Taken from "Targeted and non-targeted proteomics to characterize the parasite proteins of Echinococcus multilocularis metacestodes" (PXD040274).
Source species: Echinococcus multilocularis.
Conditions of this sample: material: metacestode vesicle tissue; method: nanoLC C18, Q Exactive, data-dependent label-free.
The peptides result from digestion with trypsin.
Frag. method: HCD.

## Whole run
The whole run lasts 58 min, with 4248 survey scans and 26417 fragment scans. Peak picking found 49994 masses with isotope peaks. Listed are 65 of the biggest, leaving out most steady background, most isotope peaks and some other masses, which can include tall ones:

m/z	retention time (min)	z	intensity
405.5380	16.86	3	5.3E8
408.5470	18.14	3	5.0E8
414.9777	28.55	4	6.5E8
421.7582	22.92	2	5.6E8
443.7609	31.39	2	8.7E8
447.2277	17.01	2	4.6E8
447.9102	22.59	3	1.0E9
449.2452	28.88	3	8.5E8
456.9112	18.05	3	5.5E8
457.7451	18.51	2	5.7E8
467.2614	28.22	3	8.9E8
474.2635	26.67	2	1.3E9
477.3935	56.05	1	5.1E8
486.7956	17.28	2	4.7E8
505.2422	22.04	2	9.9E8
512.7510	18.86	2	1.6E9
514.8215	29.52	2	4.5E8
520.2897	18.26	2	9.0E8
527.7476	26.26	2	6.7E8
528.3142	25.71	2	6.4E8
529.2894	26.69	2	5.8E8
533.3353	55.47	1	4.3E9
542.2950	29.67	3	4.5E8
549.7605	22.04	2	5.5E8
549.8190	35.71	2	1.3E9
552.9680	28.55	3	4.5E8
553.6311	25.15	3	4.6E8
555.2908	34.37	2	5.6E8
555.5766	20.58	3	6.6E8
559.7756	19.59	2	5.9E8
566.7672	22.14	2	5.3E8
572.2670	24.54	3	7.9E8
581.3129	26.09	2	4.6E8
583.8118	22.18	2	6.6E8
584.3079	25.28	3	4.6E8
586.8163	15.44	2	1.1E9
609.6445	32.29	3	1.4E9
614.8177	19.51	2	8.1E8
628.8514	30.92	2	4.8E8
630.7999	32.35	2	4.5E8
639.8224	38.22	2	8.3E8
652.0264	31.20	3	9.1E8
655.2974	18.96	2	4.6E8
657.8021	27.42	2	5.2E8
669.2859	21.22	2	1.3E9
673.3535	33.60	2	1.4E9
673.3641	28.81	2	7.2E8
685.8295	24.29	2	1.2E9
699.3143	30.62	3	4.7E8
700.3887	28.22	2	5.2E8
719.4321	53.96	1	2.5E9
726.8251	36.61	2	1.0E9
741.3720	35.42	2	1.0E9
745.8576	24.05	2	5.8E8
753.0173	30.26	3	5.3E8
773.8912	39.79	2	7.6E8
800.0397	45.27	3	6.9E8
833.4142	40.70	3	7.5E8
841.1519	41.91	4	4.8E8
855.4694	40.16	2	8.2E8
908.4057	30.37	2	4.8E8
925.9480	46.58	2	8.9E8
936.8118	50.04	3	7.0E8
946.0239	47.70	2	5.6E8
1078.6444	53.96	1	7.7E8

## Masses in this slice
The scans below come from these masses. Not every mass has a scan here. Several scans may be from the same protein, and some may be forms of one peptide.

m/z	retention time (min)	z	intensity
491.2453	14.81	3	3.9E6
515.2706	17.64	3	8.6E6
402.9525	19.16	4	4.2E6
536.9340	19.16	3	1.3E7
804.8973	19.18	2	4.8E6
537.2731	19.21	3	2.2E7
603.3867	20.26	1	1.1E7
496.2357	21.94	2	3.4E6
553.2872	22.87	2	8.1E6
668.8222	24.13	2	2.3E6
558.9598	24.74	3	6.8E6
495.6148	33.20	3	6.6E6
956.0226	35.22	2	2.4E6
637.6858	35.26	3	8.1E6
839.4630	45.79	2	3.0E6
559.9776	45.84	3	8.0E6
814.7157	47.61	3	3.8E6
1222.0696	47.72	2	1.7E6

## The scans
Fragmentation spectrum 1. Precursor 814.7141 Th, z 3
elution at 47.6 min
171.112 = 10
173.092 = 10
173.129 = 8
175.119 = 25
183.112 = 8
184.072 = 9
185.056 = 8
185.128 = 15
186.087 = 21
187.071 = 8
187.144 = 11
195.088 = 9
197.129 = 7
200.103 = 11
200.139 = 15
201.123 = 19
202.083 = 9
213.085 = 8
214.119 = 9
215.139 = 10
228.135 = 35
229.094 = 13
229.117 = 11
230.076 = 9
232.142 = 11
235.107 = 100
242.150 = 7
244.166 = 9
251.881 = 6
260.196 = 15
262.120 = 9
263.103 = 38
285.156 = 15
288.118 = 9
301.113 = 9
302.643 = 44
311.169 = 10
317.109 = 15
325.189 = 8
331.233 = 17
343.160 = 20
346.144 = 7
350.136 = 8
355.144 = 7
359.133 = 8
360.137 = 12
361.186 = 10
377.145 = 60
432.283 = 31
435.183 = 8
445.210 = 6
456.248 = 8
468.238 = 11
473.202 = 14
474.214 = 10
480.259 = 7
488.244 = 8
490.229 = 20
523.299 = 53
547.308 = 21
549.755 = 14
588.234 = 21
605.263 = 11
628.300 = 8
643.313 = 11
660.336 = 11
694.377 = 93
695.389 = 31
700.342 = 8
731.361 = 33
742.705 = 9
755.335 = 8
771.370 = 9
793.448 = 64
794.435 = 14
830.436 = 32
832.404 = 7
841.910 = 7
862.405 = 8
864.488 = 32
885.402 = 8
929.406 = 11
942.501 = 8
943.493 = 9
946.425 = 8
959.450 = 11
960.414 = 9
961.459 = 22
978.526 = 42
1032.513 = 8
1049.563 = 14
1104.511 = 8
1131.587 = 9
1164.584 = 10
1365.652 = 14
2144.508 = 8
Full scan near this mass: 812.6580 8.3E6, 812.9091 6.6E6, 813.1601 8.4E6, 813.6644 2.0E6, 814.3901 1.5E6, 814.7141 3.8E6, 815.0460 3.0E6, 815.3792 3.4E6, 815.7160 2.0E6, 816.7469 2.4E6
Fragment ions: 260.196 y2+ +LK; 331.233 y3+ +A; 432.283 y4+ +T; 547.308 y5+ +D; 694.377 y6+ +F; 793.448 y7+ +V; 864.488 y8+ +A; 978.526 y9+ +N; 1049.563 y10+ +A; 1164.584 y11+ +D; 1365.652 y13+ +SN; 263.103 b2+ +DF; 377.145 b3+ +N; 490.229 b4+ +L; 605.263 b5+ +D; 946.425 b8+ +LNN; 359.133 b3-H2O+; 473.202 b4-NH3+; 588.234 b5-NH3+; 929.406 b8-NH3+; 235.107 a2+; 171.112 int. AV; 173.092 int. TA; 184.072 int. SN-H2O; 185.128 int. AL; 186.087 int. AN; 187.071 int. DA; 200.139 int. NL-CO; 201.123 int. LD-CO; 202.083 int. SN; 228.135 int. NL; 229.094 int. NN; 229.117 int. LD; 230.076 int. ND; 262.120 int. FN; 285.156 int. NAV; 288.118 int. DTA; 301.113 int. NDA; 317.109 int. SND; 343.160 int. NLD; 360.137 int. NNM; 456.248 int. NLDL
Interpretation: DFNLDLNNMSNDANAVFDTALK (0.99)
Protein: cysteine--tRNA ligase (EmuJ_000793800, A0A068Y759)

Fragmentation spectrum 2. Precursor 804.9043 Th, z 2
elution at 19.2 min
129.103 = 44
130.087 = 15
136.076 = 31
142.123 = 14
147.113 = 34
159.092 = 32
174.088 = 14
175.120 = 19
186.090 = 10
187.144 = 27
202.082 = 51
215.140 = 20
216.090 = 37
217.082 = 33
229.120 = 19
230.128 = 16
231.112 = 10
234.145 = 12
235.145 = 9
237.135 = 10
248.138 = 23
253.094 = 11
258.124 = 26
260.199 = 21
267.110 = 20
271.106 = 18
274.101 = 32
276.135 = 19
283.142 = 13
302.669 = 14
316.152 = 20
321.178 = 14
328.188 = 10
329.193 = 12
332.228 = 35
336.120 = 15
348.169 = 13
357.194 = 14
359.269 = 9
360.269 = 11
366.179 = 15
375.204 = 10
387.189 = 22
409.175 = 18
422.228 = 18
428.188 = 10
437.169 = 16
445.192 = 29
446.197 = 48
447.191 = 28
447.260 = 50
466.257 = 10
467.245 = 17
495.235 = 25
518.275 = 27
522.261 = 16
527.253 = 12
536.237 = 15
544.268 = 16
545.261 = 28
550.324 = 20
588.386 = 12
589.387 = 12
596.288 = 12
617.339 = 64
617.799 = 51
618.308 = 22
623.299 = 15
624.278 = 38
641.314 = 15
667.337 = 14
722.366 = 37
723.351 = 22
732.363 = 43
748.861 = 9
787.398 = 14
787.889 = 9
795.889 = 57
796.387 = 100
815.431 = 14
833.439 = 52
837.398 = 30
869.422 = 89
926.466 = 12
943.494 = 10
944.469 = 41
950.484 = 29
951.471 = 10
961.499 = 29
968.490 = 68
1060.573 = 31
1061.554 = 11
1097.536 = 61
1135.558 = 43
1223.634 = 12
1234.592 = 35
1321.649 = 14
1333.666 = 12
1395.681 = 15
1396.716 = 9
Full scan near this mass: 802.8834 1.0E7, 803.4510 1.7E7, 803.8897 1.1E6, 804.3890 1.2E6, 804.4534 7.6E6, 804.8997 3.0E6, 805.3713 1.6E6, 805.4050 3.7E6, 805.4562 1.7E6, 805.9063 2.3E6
Fragment ions: 175.120 y1+ +R; 518.275 y5+; 617.339 y6+ +V; 732.363 y7+ +D; 869.422 y8+ +H; 968.490 y9+ +V; 1097.536 y10+ +E; 1234.592 y11+ +H; 617.799 y11++; 1333.666 y12+ +V; 667.337 y12++; 276.135 b2+ +QF; 375.204 b3+ +V; 641.314 b5+ +HE; 950.484 y9-H2O+; 951.471 y9-NH3+; 258.124 b2-H2O+; 357.194 b3-H2O+; 495.235 b4-NH3+; 623.299 b5-H2O+; 624.278 b5-NH3+; 722.366 b6-H2O+; 723.351 b6-NH3+; 248.138 a2+; 795.889 precursor-H2O++; 796.387 precursor-NH3++; 348.169 int. VHE-H2O; 366.179 int. VHE
Interpretation: QFVHEVHDVASNAR (0.90)
Protein: cysteine--tRNA ligase (EmuJ_000793800, A0A068Y759)

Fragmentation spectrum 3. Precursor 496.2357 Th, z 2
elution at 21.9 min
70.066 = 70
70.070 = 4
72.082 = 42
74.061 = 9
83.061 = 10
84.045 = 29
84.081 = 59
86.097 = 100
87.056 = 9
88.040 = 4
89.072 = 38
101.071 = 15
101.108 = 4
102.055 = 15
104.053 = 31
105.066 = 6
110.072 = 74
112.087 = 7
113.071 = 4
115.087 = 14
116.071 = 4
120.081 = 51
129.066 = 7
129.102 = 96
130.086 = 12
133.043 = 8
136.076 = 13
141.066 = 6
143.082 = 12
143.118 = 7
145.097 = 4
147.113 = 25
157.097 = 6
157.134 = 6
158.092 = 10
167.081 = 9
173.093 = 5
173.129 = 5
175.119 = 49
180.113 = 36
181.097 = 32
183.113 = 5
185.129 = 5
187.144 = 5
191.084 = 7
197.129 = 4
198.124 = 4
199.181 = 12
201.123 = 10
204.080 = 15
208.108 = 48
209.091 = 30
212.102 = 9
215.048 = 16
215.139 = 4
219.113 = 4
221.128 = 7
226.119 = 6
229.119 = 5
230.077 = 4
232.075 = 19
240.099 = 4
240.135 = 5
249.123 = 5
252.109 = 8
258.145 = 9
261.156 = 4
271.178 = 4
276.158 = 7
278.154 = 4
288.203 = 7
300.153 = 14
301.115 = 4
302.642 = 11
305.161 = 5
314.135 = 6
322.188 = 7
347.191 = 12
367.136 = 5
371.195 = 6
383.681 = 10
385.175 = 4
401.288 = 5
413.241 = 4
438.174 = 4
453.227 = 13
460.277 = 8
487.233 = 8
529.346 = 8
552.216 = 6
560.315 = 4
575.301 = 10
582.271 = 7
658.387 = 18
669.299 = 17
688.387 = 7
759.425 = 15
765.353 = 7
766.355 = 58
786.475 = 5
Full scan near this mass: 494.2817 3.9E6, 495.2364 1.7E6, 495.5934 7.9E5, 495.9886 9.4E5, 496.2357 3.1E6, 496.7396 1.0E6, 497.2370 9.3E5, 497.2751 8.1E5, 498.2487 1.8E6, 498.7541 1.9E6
Fragment ions: 175.119 y1+ +R; 322.188 y2+ +F; 453.227 y3+ +M; 582.271 y4+ +E; 669.299 y5+ +S; 766.355 y6+ +P; 383.681 y6++; 226.119 b2+ +QP; 158.092 y1-NH3+; 208.108 b2-H2O+; 209.091 b2-NH3+; 305.161 b3-H2O+; 101.071 a1+; 198.124 a2+; 487.233 precursor-H2O++; 314.135 int. PSE; 70.066 immonium P; 84.045 immonium E-H2O; 102.055 immonium E; 104.053 immonium M; 112.087 immonium R-NH3; 120.081 immonium F
Interpretation: QPPSEMFR (0.99)
Protein: cysteine--tRNA ligase (EmuJ_000793800, A0A068Y759)
Probable co-eluting peptide: HNDANFKEQLLR/3 at m/z 495.59, with 252.109 b2+; 288.203 y2+; 367.136 b3+; 401.288 y3+; 438.174 b4+; 529.346 y4+; 552.216 b5+; 658.387 y5+

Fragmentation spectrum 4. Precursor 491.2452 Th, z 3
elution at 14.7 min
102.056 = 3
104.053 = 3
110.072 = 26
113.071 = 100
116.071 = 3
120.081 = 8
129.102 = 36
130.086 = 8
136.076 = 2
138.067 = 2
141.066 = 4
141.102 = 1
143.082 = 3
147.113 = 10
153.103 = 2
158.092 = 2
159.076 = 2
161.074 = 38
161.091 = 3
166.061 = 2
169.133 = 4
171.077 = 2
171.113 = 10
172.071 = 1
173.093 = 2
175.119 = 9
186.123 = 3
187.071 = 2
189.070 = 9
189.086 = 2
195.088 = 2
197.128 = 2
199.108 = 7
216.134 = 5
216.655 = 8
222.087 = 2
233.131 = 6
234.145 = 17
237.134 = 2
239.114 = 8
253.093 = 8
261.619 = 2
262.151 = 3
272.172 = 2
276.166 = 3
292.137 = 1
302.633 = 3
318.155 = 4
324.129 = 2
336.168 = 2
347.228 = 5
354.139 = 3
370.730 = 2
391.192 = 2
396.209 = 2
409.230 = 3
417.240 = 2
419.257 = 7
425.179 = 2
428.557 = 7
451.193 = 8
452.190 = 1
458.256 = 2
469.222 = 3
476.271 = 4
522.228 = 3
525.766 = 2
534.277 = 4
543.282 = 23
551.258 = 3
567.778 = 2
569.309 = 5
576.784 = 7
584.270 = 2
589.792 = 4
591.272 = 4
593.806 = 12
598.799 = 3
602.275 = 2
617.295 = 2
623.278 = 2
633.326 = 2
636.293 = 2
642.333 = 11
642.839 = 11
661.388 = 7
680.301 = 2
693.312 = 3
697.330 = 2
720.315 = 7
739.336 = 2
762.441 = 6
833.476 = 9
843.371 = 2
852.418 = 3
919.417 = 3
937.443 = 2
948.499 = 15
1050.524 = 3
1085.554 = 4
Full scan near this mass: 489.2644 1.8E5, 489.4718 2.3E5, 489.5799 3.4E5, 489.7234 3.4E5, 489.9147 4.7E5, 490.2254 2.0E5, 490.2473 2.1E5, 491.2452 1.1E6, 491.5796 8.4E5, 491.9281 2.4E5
Fragment ions: 147.113 y1+ +K; 234.145 y2+ +S; 347.228 y3+ +I; 476.271 y4+ +E; 661.388 y6+ +GK; 762.441 y7+ +T; 833.476 y8+ +A; 417.240 y8++; 948.499 y9+ +D; 1085.554 y10+ +H; 543.282 y10++; 593.806 y11++ +T; 396.209 y11+++; 642.333 y12++ +P; 428.557 y12+++; 189.070 b2+ +GM; 129.102 y1-H2O+; 130.086 y1-NH3+; 216.134 y2-H2O+; 534.277 y10-H2O++; 633.326 y12-H2O++; 161.074 a2+; 318.155 int. PTH-H2O; 324.129 int. HDA; 336.168 int. PTH; 354.139 int. THD; 425.179 int. THDA; 451.193 int. PTHD; 522.228 int. PTHDA; 623.278 int. PTHDAT; 102.056 immonium E; 104.053 immonium M; 110.072 immonium H; 642.839 y12++ iso1
Interpretation: GMPTHDATGKEISK (0.99)
Protein: cysteine--tRNA ligase (EmuJ_000793800, A0A068Y759)
Probable co-eluting peptide: VHGEAGLNGGSTESR/3 at m/z 490.90, with 175.119 y1+; 237.134 b2+; 262.151 y2+; 391.192 y3+; 551.258 b6+; 636.293 y6+; 693.312 y7+

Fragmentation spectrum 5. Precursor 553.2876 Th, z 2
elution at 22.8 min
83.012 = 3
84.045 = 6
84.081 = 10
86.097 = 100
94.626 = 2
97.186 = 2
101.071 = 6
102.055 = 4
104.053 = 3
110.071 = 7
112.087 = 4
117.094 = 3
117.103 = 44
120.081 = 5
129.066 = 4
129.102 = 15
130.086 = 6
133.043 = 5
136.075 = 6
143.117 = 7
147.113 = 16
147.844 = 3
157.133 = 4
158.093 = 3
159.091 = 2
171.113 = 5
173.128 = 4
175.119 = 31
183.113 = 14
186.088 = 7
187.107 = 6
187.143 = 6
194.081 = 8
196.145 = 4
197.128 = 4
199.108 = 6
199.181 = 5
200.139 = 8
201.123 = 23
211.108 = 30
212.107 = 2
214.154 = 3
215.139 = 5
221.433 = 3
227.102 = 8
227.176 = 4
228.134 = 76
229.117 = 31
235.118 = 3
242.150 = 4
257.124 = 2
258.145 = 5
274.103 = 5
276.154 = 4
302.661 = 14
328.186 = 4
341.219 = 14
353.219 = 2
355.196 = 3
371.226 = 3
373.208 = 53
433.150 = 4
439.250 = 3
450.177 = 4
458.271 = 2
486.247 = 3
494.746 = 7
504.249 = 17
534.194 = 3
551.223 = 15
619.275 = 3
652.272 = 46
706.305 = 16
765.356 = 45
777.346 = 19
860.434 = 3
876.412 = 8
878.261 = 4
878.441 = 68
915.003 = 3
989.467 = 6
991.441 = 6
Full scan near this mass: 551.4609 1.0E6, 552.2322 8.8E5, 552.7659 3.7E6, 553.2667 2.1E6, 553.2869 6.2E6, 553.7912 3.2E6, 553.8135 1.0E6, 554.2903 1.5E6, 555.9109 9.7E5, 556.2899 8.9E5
Fragment ions: 175.119 y1+ +R; 450.177 y3+ +C(+57.02)D; 551.223 y4+ +T; 652.272 y5+ +T; 765.356 y6+ +L; 878.441 y7+ +L; 228.134 b2+ +VQ; 341.219 b3+ +L; 158.093 y1-NH3+; 433.150 y3-NH3+; 534.194 y4-NH3+; 860.434 y7-H2O+; 989.467 y8-NH3+; 494.746 y8-H2O++; 211.108 b2-NH3+; 200.139 a2+; 187.143 int. LT-CO; 197.128 int. LT-H2O; 199.181 int. LL-CO; 214.154 int. QL-CO; 215.139 int. LT; 227.176 int. LL; 242.150 int. QL; 84.045 immonium Q-NH3; 86.097 immonium L/I; 101.071 immonium Q; 112.087 immonium R-NH3; 133.043 immonium C(cam)
Interpretation: VQLLTTC(+57.02)DR (0.99)
Protein: cysteine--tRNA ligase (EmuJ_000793800, A0A068Y759)
Probable co-eluting peptide: IDVASDMPEK/2 at m/z 552.76, with 147.113 y1+; 229.117 b2+; 276.154 y2+; 328.186 b3+; 373.208 y3+; 504.249 y4+; 619.275 y5+; 706.305 y6+; 777.346 y7+; 876.412 y8+; 991.441 y9+

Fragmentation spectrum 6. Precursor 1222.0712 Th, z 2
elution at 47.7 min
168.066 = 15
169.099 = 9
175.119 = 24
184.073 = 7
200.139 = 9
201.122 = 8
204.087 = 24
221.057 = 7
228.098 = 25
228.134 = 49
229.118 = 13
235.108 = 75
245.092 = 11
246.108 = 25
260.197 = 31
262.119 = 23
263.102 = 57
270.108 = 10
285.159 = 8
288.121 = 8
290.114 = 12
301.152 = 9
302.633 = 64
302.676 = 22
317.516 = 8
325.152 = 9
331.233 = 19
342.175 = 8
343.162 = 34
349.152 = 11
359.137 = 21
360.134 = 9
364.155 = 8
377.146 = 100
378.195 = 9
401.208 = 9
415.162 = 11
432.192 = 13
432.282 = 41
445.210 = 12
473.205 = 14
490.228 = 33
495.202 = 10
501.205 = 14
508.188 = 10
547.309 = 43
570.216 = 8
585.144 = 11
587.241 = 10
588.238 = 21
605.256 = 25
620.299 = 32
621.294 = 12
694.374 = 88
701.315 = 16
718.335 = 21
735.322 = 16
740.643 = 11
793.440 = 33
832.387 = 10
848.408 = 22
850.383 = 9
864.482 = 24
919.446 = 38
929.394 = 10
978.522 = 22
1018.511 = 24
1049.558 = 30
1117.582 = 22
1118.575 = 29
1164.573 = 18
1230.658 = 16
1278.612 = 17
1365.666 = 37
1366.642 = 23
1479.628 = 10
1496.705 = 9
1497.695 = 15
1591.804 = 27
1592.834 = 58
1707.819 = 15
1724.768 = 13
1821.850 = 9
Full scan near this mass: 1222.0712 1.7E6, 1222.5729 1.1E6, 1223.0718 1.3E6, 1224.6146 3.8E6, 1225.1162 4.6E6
Fragment ions: 260.197 y2+ +LK; 331.233 y3+ +A; 432.282 y4+ +T; 547.309 y5+ +D; 694.374 y6+ +F; 793.440 y7+ +V; 864.482 y8+ +A; 978.522 y9+ +N; 1049.558 y10+ +A; 1164.573 y11+ +D; 1278.612 y12+ +N; 1365.666 y13+ +S; 1496.705 y14+ +M; 1724.768 y16+ +NN; 919.446 y17++ +L; 263.102 b2+ +DF; 377.146 b3+ +N; 490.228 b4+ +L; 605.256 b5+ +D; 718.335 b6+ +L; 832.387 b7+ +N; 245.092 b2-H2O+; 359.137 b3-H2O+; 473.205 b4-NH3+; 587.241 b5-H2O+; 588.238 b5-NH3+; 701.315 b6-NH3+; 929.394 b8-NH3+; 235.108 a2+; 349.152 a3+; 200.139 int. NL-CO; 201.122 int. LD-CO; 228.134 int. NL; 229.118 int. LD; 262.119 int. FN; 270.108 int. DTA-H2O; 288.121 int. DTA; 342.175 int. LNN; 343.162 int. NLD; 360.134 int. NNM
Interpretation: DFNLDLNNMSNDANAVFDTALK isolated at M+1 (0.99)
Protein: cysteine--tRNA ligase (EmuJ_000793800, A0A068Y759)

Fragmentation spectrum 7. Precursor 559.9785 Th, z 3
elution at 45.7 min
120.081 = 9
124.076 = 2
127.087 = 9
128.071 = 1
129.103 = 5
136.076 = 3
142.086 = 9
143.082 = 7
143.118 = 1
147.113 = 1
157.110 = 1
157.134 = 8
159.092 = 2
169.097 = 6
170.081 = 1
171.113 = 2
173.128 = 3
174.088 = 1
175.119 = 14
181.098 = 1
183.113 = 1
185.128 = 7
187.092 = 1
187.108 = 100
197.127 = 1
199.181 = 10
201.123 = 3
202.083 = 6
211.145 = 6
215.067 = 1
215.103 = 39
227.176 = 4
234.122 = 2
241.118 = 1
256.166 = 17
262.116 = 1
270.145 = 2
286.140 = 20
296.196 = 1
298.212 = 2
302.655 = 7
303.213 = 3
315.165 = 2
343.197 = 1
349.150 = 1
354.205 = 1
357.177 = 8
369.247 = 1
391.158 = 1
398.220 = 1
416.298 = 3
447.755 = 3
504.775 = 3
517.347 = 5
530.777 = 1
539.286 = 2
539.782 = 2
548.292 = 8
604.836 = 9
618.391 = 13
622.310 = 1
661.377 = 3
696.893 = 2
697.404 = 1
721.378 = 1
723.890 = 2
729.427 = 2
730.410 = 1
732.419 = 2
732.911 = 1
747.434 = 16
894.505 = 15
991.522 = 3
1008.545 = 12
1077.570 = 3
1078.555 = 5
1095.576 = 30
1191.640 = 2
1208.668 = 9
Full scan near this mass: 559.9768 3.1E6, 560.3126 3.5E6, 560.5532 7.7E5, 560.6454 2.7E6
Fragment ions: 175.119 y1+ +R; 303.213 y2+ +K; 416.298 y3+ +L; 517.347 y4+ +T; 618.391 y5+ +T; 747.434 y6+ +E; 894.505 y7+ +F; 447.755 y7++; 1008.545 y8+ +N; 504.775 y8++; 1095.576 y9+ +S; 548.292 y9++; 1208.668 y10+ +L; 604.836 y10++; 661.377 y11++ +L; 696.893 y12++ +A; 732.419 y13++ +A; 215.103 b2+ +DV; 286.140 b3+ +A; 357.177 b4+ +A; 157.110 y1-H2O+; 729.427 y6-H2O+; 730.410 y6-NH3+; 991.522 y8-NH3+; 1077.570 y9-H2O+; 1078.555 y9-NH3+; 539.286 y9-H2O++; 539.782 y9-NH3++; 1191.640 y10-NH3+; 187.108 a2+; 143.082 int. AA; 143.118 int. VA-CO; 157.134 int. AL-CO; 171.113 int. VA; 173.128 int. LS-CO; 174.088 int. SN-CO; 183.113 int. LS-H2O; 185.128 int. AL; 199.181 int. LL-CO; 201.123 int. LS; 202.083 int. SN; 227.176 int. LL; 234.122 int. NF-CO; 256.166 int. AAL; 262.116 int. NF; 298.212 int. ALL; 315.165 int. LSN; 349.150 int. SNF; 369.247 int. AALL; 391.158 int. NFE; 120.081 immonium F
Interpretation: DVAALLSNFETTLKR (0.99)
Protein: cysteine--tRNA ligase (EmuJ_000793800, A0A068Y759)

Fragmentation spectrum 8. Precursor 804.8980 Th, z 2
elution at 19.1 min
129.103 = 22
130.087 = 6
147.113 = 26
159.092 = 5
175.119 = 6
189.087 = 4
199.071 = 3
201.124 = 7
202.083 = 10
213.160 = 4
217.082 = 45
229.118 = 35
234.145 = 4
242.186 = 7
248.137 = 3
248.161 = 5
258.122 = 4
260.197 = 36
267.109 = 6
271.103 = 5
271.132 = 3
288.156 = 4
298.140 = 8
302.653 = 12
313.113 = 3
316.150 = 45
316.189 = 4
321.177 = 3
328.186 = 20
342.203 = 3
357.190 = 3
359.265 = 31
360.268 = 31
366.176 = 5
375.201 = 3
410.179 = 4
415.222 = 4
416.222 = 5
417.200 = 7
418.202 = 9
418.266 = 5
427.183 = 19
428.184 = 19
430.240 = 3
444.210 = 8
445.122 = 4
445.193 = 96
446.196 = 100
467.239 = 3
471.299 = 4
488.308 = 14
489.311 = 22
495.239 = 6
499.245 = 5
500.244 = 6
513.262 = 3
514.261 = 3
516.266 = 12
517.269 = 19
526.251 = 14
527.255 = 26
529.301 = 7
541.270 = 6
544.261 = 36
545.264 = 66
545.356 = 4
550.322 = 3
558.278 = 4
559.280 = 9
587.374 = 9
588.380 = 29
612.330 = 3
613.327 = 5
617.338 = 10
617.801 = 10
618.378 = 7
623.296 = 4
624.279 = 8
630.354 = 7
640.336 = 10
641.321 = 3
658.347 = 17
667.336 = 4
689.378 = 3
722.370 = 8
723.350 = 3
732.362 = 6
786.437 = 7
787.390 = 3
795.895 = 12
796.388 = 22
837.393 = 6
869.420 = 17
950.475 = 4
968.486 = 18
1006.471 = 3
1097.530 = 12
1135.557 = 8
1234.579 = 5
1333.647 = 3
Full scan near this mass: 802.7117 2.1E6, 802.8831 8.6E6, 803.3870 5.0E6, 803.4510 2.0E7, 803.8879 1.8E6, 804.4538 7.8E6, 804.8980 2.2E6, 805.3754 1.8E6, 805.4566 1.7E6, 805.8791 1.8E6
The same precursor as scan 2 and at about the same time. Shared peaks include that scan's y7+, y8+, y9+, y10+, y11+, y11++, y12+ and y12++.
Fragment ions: 175.119 y1+ +R; 617.338 y6+; 732.362 y7+ +D; 869.420 y8+ +H; 968.486 y9+ +V; 1097.530 y10+ +E; 1234.579 y11+ +H; 617.801 y11++; 1333.647 y12+ +V; 667.336 y12++; 375.201 b3+ +QFV; 950.475 y9-H2O+; 258.122 b2-H2O+; 357.190 b3-H2O+; 495.239 b4-NH3+; 623.296 b5-H2O+; 624.279 b5-NH3+; 722.370 b6-H2O+; 723.350 b6-NH3+; 248.137 a2+; 795.895 precursor-H2O++; 796.388 precursor-NH3++
Interpretation: QFVHEVHDVASNAR (0.90)
Protein: cysteine--tRNA ligase (EmuJ_000793800, A0A068Y759)

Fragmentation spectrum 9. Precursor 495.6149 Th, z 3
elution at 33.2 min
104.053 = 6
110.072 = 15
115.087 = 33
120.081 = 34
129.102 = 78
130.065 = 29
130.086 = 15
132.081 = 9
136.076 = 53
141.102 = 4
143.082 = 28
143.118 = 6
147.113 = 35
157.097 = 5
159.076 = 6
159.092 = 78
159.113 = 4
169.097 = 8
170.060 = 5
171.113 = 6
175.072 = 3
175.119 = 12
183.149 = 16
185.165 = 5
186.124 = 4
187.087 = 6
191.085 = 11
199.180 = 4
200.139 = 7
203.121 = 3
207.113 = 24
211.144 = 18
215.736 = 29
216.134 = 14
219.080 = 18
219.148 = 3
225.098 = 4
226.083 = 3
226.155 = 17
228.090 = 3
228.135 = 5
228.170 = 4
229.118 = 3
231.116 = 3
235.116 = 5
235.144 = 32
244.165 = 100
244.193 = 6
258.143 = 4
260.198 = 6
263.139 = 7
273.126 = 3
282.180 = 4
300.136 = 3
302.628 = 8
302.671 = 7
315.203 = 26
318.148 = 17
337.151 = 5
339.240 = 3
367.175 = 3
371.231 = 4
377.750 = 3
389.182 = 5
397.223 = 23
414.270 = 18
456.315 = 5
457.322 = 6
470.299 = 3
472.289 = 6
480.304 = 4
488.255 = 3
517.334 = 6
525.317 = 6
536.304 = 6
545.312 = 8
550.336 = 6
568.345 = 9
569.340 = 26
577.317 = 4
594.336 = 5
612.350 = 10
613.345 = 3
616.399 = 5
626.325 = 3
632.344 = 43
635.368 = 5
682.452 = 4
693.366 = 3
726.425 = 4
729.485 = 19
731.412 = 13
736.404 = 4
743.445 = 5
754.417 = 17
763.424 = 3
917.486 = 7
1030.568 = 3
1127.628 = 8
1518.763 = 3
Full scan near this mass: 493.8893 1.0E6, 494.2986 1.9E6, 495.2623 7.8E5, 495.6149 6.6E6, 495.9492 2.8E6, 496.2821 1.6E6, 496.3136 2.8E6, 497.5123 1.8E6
Fragment ions: 147.113 y1+ +K; 244.165 y2+ +P; 315.203 y3+ +A; 414.270 y4+ +V; 545.312 y5+ +M; 632.344 y6+ +S; 731.412 y7+ +V; 917.486 y8+ +W; 1030.568 y9+ +L; 1127.628 y10+ +P; 143.082 b2+ +AA; 228.135 b5++ +SKP; 568.345 b6+ +L; 754.417 b7+ +W; 129.102 y1-H2O+; 130.086 y1-NH3+; 226.155 y2-H2O+; 550.336 b6-H2O+; 115.087 a2+; 726.425 a7+; 300.136 int. VSM-H2O; 318.148 int. VSM; 339.240 int. KPL; 389.182 int. SMVA; 397.223 int. PLW; 525.317 int. KPLW; 104.053 immonium M; 159.092 immonium W
Interpretation: AASKPLWVSMVAPK (0.99)
Protein: cysteine--tRNA ligase (EmuJ_000793800, A0A068Y759)

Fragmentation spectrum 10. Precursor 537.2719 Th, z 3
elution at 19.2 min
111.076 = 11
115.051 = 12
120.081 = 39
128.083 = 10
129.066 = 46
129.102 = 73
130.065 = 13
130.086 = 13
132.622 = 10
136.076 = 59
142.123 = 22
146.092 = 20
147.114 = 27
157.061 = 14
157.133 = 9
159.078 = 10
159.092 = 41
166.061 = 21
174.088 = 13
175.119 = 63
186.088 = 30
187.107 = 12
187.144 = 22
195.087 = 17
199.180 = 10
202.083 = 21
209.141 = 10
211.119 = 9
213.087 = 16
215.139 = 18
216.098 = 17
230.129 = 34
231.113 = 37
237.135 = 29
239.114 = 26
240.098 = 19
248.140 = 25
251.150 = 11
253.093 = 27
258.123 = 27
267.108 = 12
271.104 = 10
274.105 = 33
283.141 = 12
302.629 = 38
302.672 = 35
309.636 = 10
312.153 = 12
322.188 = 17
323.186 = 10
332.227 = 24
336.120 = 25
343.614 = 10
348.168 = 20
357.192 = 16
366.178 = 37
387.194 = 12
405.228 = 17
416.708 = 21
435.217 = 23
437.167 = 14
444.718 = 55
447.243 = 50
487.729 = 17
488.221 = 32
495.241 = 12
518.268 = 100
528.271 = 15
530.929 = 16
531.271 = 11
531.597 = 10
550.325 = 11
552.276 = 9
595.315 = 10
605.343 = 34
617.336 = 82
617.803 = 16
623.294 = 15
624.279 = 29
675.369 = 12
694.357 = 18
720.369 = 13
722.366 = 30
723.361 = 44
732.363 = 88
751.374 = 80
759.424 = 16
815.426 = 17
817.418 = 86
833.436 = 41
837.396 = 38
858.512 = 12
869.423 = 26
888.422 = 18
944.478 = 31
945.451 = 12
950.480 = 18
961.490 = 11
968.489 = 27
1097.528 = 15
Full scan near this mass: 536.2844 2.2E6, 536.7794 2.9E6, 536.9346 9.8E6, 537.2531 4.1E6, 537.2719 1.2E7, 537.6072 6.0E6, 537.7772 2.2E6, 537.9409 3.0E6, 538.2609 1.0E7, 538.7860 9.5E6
Fragment ions: 175.119 y1+ +R; 518.268 y5+; 617.336 y6+ +V; 732.363 y7+ +D; 869.423 y8+ +H; 435.217 y8++; 968.489 y9+ +V; 1097.528 y10+ +E; 617.803 y11++ +H; 950.480 y9-H2O+; 258.123 b2-H2O+; 357.192 b3-H2O+; 623.294 b5-H2O+; 624.279 b5-NH3+; 312.153 b5-H2O++; 722.366 b6-H2O+; 487.729 b8-H2O++; 488.221 b8-NH3++; 248.140 a2+; 530.929 precursor-H2O+++; 348.168 int. VHE-H2O; 366.178 int. VHE; 120.081 immonium F
Interpretation: QFVHEVHDVASNAR isolated at M+1 (0.90)
Protein: cysteine--tRNA ligase (EmuJ_000793800, A0A068Y759)

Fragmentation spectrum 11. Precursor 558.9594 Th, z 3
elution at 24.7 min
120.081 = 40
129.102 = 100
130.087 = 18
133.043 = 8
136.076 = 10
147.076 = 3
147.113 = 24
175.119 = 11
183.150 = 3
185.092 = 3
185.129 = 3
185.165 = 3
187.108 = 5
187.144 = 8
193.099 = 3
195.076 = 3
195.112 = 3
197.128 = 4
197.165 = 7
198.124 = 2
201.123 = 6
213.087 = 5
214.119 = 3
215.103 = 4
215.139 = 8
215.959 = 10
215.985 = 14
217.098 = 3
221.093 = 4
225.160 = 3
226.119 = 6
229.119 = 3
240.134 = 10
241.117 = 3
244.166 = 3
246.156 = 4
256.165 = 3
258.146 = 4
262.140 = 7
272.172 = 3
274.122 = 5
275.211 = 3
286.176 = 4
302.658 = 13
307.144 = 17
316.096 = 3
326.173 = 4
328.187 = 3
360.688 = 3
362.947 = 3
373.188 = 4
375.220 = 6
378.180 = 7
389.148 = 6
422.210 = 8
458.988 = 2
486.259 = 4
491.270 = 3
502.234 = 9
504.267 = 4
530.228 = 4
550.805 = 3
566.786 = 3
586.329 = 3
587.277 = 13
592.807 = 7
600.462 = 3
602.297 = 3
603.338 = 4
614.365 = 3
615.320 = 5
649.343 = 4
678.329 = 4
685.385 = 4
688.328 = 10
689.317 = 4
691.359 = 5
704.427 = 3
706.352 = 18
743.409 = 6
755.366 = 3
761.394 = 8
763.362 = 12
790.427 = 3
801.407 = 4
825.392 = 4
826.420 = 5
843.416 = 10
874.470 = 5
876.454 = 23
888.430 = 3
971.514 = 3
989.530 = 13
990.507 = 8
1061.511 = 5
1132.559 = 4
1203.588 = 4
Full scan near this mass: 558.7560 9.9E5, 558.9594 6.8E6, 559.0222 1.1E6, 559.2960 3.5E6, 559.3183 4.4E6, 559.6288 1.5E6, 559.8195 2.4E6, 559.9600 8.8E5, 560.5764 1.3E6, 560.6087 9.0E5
Fragment ions: 147.113 y1+ +K; 307.144 y2+ +C(+57.02); 378.180 y3+ +A; 491.270 y4+ +L; 649.343 y6+ +SA; 706.352 y7+ +G; 843.416 y8+ +H; 422.210 y8++; 1061.511 y10+ +AF; 1132.559 y11+ +A; 566.786 y11++; 1203.588 y12+ +A; 602.297 y12++; 258.146 b2+ +KE; 685.385 b7+; 592.807 b12++; 129.102 y1-H2O+; 130.087 y1-NH3+; 689.317 y7-NH3+; 825.392 y8-H2O+; 240.134 b2-H2O+; 241.117 b2-NH3+; 214.119 int. AAA; 256.165 int. LAA; 286.176 int. TLA; 120.081 immonium F; 133.043 immonium C(cam)
Interpretation: KETLAAAFHGSALAC(+57.02)K (0.99)
Protein: cysteine--tRNA ligase (EmuJ_000793800, A0A068Y759)

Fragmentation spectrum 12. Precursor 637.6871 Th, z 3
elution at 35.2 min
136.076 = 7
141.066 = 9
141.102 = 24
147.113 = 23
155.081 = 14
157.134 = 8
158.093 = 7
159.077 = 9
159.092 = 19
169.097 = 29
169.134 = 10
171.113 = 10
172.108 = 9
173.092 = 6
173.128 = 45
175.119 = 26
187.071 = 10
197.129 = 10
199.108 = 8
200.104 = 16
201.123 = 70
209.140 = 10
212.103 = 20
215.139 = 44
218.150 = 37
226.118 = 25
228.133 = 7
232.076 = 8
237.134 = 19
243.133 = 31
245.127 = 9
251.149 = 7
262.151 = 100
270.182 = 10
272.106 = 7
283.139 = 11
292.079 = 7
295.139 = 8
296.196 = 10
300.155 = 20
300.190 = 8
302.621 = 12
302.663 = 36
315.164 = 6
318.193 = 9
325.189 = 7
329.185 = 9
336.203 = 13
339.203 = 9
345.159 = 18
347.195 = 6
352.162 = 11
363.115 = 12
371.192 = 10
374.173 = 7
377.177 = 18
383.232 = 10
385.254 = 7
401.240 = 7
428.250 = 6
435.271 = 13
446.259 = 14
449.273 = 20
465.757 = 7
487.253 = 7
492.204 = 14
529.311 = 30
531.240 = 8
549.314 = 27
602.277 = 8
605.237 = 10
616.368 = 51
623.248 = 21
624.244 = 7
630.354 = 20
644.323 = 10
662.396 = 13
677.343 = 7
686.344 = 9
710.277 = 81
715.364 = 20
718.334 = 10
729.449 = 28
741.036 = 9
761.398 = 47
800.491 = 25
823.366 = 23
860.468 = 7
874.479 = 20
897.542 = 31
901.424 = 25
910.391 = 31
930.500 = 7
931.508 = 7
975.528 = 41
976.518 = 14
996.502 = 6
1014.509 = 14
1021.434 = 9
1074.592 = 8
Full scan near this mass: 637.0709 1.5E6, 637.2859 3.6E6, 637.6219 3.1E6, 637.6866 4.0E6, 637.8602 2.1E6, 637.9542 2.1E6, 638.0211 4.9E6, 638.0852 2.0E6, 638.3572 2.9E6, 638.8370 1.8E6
Fragment ions: 147.113 y1+ +K; 218.150 y2+ +A; 347.195 y3+ +E; 446.259 y4+ +V; 616.368 y6+ +GL; 729.449 y7+ +I; 800.491 y8+ +A; 897.542 y9+ +P; 449.273 y9++; 187.071 b2+ +AD; 300.155 b3+ +I; 371.192 b4+ +A; 715.364 b7+ +TDK; 901.424 b9+ +AD; 1014.509 b10+ +L; 201.123 y2-NH3+; 329.185 y3-H2O+; 428.250 y4-H2O+; 996.502 b10-H2O+; 159.077 a2+; 270.182 int. GLV; 315.164 int. DKA; 339.203 int. PAIG
Interpretation: ADIATDKADLPAIGLVEAK (0.99)
Protein: cysteine--tRNA ligase (EmuJ_000793800, A0A068Y759)
Probable co-eluting peptide: LEMC(+57.02)ALGPQSLSMDDSR/3 at m/z 637.29, with 175.119 y1+; 243.133 b2+; 262.151 y2+; 374.173 b3+; 377.177 y3+; 492.204 y4+; 605.237 b5+; 623.248 y5+; 710.277 y6+; 823.366 y7+; 910.391 y8+

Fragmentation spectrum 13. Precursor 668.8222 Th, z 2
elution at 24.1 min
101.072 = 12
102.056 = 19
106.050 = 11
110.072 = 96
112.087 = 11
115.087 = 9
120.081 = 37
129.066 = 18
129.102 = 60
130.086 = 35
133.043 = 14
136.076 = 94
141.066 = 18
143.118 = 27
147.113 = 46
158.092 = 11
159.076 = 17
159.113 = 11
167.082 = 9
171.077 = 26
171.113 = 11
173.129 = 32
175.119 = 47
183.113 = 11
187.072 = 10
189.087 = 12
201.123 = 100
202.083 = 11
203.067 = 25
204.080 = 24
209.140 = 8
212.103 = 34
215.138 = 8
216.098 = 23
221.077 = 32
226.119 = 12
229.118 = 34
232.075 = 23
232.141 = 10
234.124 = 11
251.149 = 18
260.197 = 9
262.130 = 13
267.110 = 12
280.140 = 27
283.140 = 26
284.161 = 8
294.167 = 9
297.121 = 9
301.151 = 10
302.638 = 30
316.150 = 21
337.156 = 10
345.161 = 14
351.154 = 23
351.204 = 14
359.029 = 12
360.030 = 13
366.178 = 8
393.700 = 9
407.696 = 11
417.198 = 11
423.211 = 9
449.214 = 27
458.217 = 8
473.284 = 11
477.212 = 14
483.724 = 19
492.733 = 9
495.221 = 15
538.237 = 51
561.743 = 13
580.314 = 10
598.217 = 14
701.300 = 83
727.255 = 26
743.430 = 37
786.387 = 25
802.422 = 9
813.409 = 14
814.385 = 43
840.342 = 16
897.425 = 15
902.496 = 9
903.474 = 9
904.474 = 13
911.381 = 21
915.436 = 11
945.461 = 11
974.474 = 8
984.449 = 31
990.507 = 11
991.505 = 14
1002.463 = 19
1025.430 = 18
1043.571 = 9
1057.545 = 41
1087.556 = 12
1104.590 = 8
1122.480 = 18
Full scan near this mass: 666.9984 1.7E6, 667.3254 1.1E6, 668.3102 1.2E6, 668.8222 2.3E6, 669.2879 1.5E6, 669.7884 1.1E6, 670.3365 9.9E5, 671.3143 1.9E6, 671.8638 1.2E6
Fragment ions: 106.050 y1+ +S; 221.077 y2+ +D; 294.167 b2+ +RH; 423.211 b3+ +E; 538.237 b4+ +D; 701.300 b5+ +Y; 351.154 b5++; 814.385 b6+ +L; 407.696 b6++; 915.436 b7+ +T; 458.217 b7++; 1002.463 b8+ +S; 203.067 y2-H2O+; 316.150 y3-H2O+; 897.425 b7-H2O+; 449.214 b7-H2O++; 984.449 b8-H2O+; 492.733 b8-H2O++; 786.387 a6+; 974.474 a8+; 417.198 int. TSLD; 102.056 immonium E; 110.072 immonium H; 112.087 immonium R-NH3; 136.076 immonium Y
Interpretation: RHEDYLTSLDS isolated at M+1 (0.90)
Protein: cysteine--tRNA ligase (EmuJ_000793800, A0A068Y759)

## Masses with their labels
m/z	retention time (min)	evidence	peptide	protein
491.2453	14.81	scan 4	GMPTHDATGKEISK	cysteine--tRNA ligase (A0A068Y759)
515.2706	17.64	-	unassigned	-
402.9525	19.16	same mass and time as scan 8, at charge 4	QFVHEVHDVASNAR	cysteine--tRNA ligase (A0A068Y759)
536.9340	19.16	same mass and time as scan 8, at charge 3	QFVHEVHDVASNAR	cysteine--tRNA ligase (A0A068Y759)
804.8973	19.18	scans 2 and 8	QFVHEVHDVASNAR	cysteine--tRNA ligase (A0A068Y759)
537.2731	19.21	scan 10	QFVHEVHDVASNAR isolated at M+1	cysteine--tRNA ligase (A0A068Y759)
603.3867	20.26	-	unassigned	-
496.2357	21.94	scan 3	QPPSEMFR	cysteine--tRNA ligase (A0A068Y759)
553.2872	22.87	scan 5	VQLLTTC(+57.02)DR	cysteine--tRNA ligase (A0A068Y759)
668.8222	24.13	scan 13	RHEDYLTSLDS isolated at M+1	cysteine--tRNA ligase (A0A068Y759)
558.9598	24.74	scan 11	KETLAAAFHGSALAC(+57.02)K	cysteine--tRNA ligase (A0A068Y759)
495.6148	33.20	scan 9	AASKPLWVSMVAPK	cysteine--tRNA ligase (A0A068Y759)
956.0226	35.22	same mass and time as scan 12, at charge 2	ADIATDKADLPAIGLVEAK	cysteine--tRNA ligase (A0A068Y759)
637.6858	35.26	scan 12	ADIATDKADLPAIGLVEAK	cysteine--tRNA ligase (A0A068Y759)
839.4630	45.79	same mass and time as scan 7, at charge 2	DVAALLSNFETTLKR	cysteine--tRNA ligase (A0A068Y759)
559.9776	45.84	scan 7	DVAALLSNFETTLKR	cysteine--tRNA ligase (A0A068Y759)
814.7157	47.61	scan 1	DFNLDLNNMSNDANAVFDTALK	cysteine--tRNA ligase (A0A068Y759)
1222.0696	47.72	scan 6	DFNLDLNNMSNDANAVFDTALK isolated at M+1	cysteine--tRNA ligase (A0A068Y759)

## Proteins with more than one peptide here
- Scans 1, 2, 3, 4, 5, 6, 7, 8, 9, 10, 11, 12 and 13: 10 peptides of cysteine--tRNA ligase (EmuJ_000793800, A0A068Y759). These scans cover residues 589-669, 723-731, 748-766, 799-806, 819-832 and 848-858 of its 858 residues.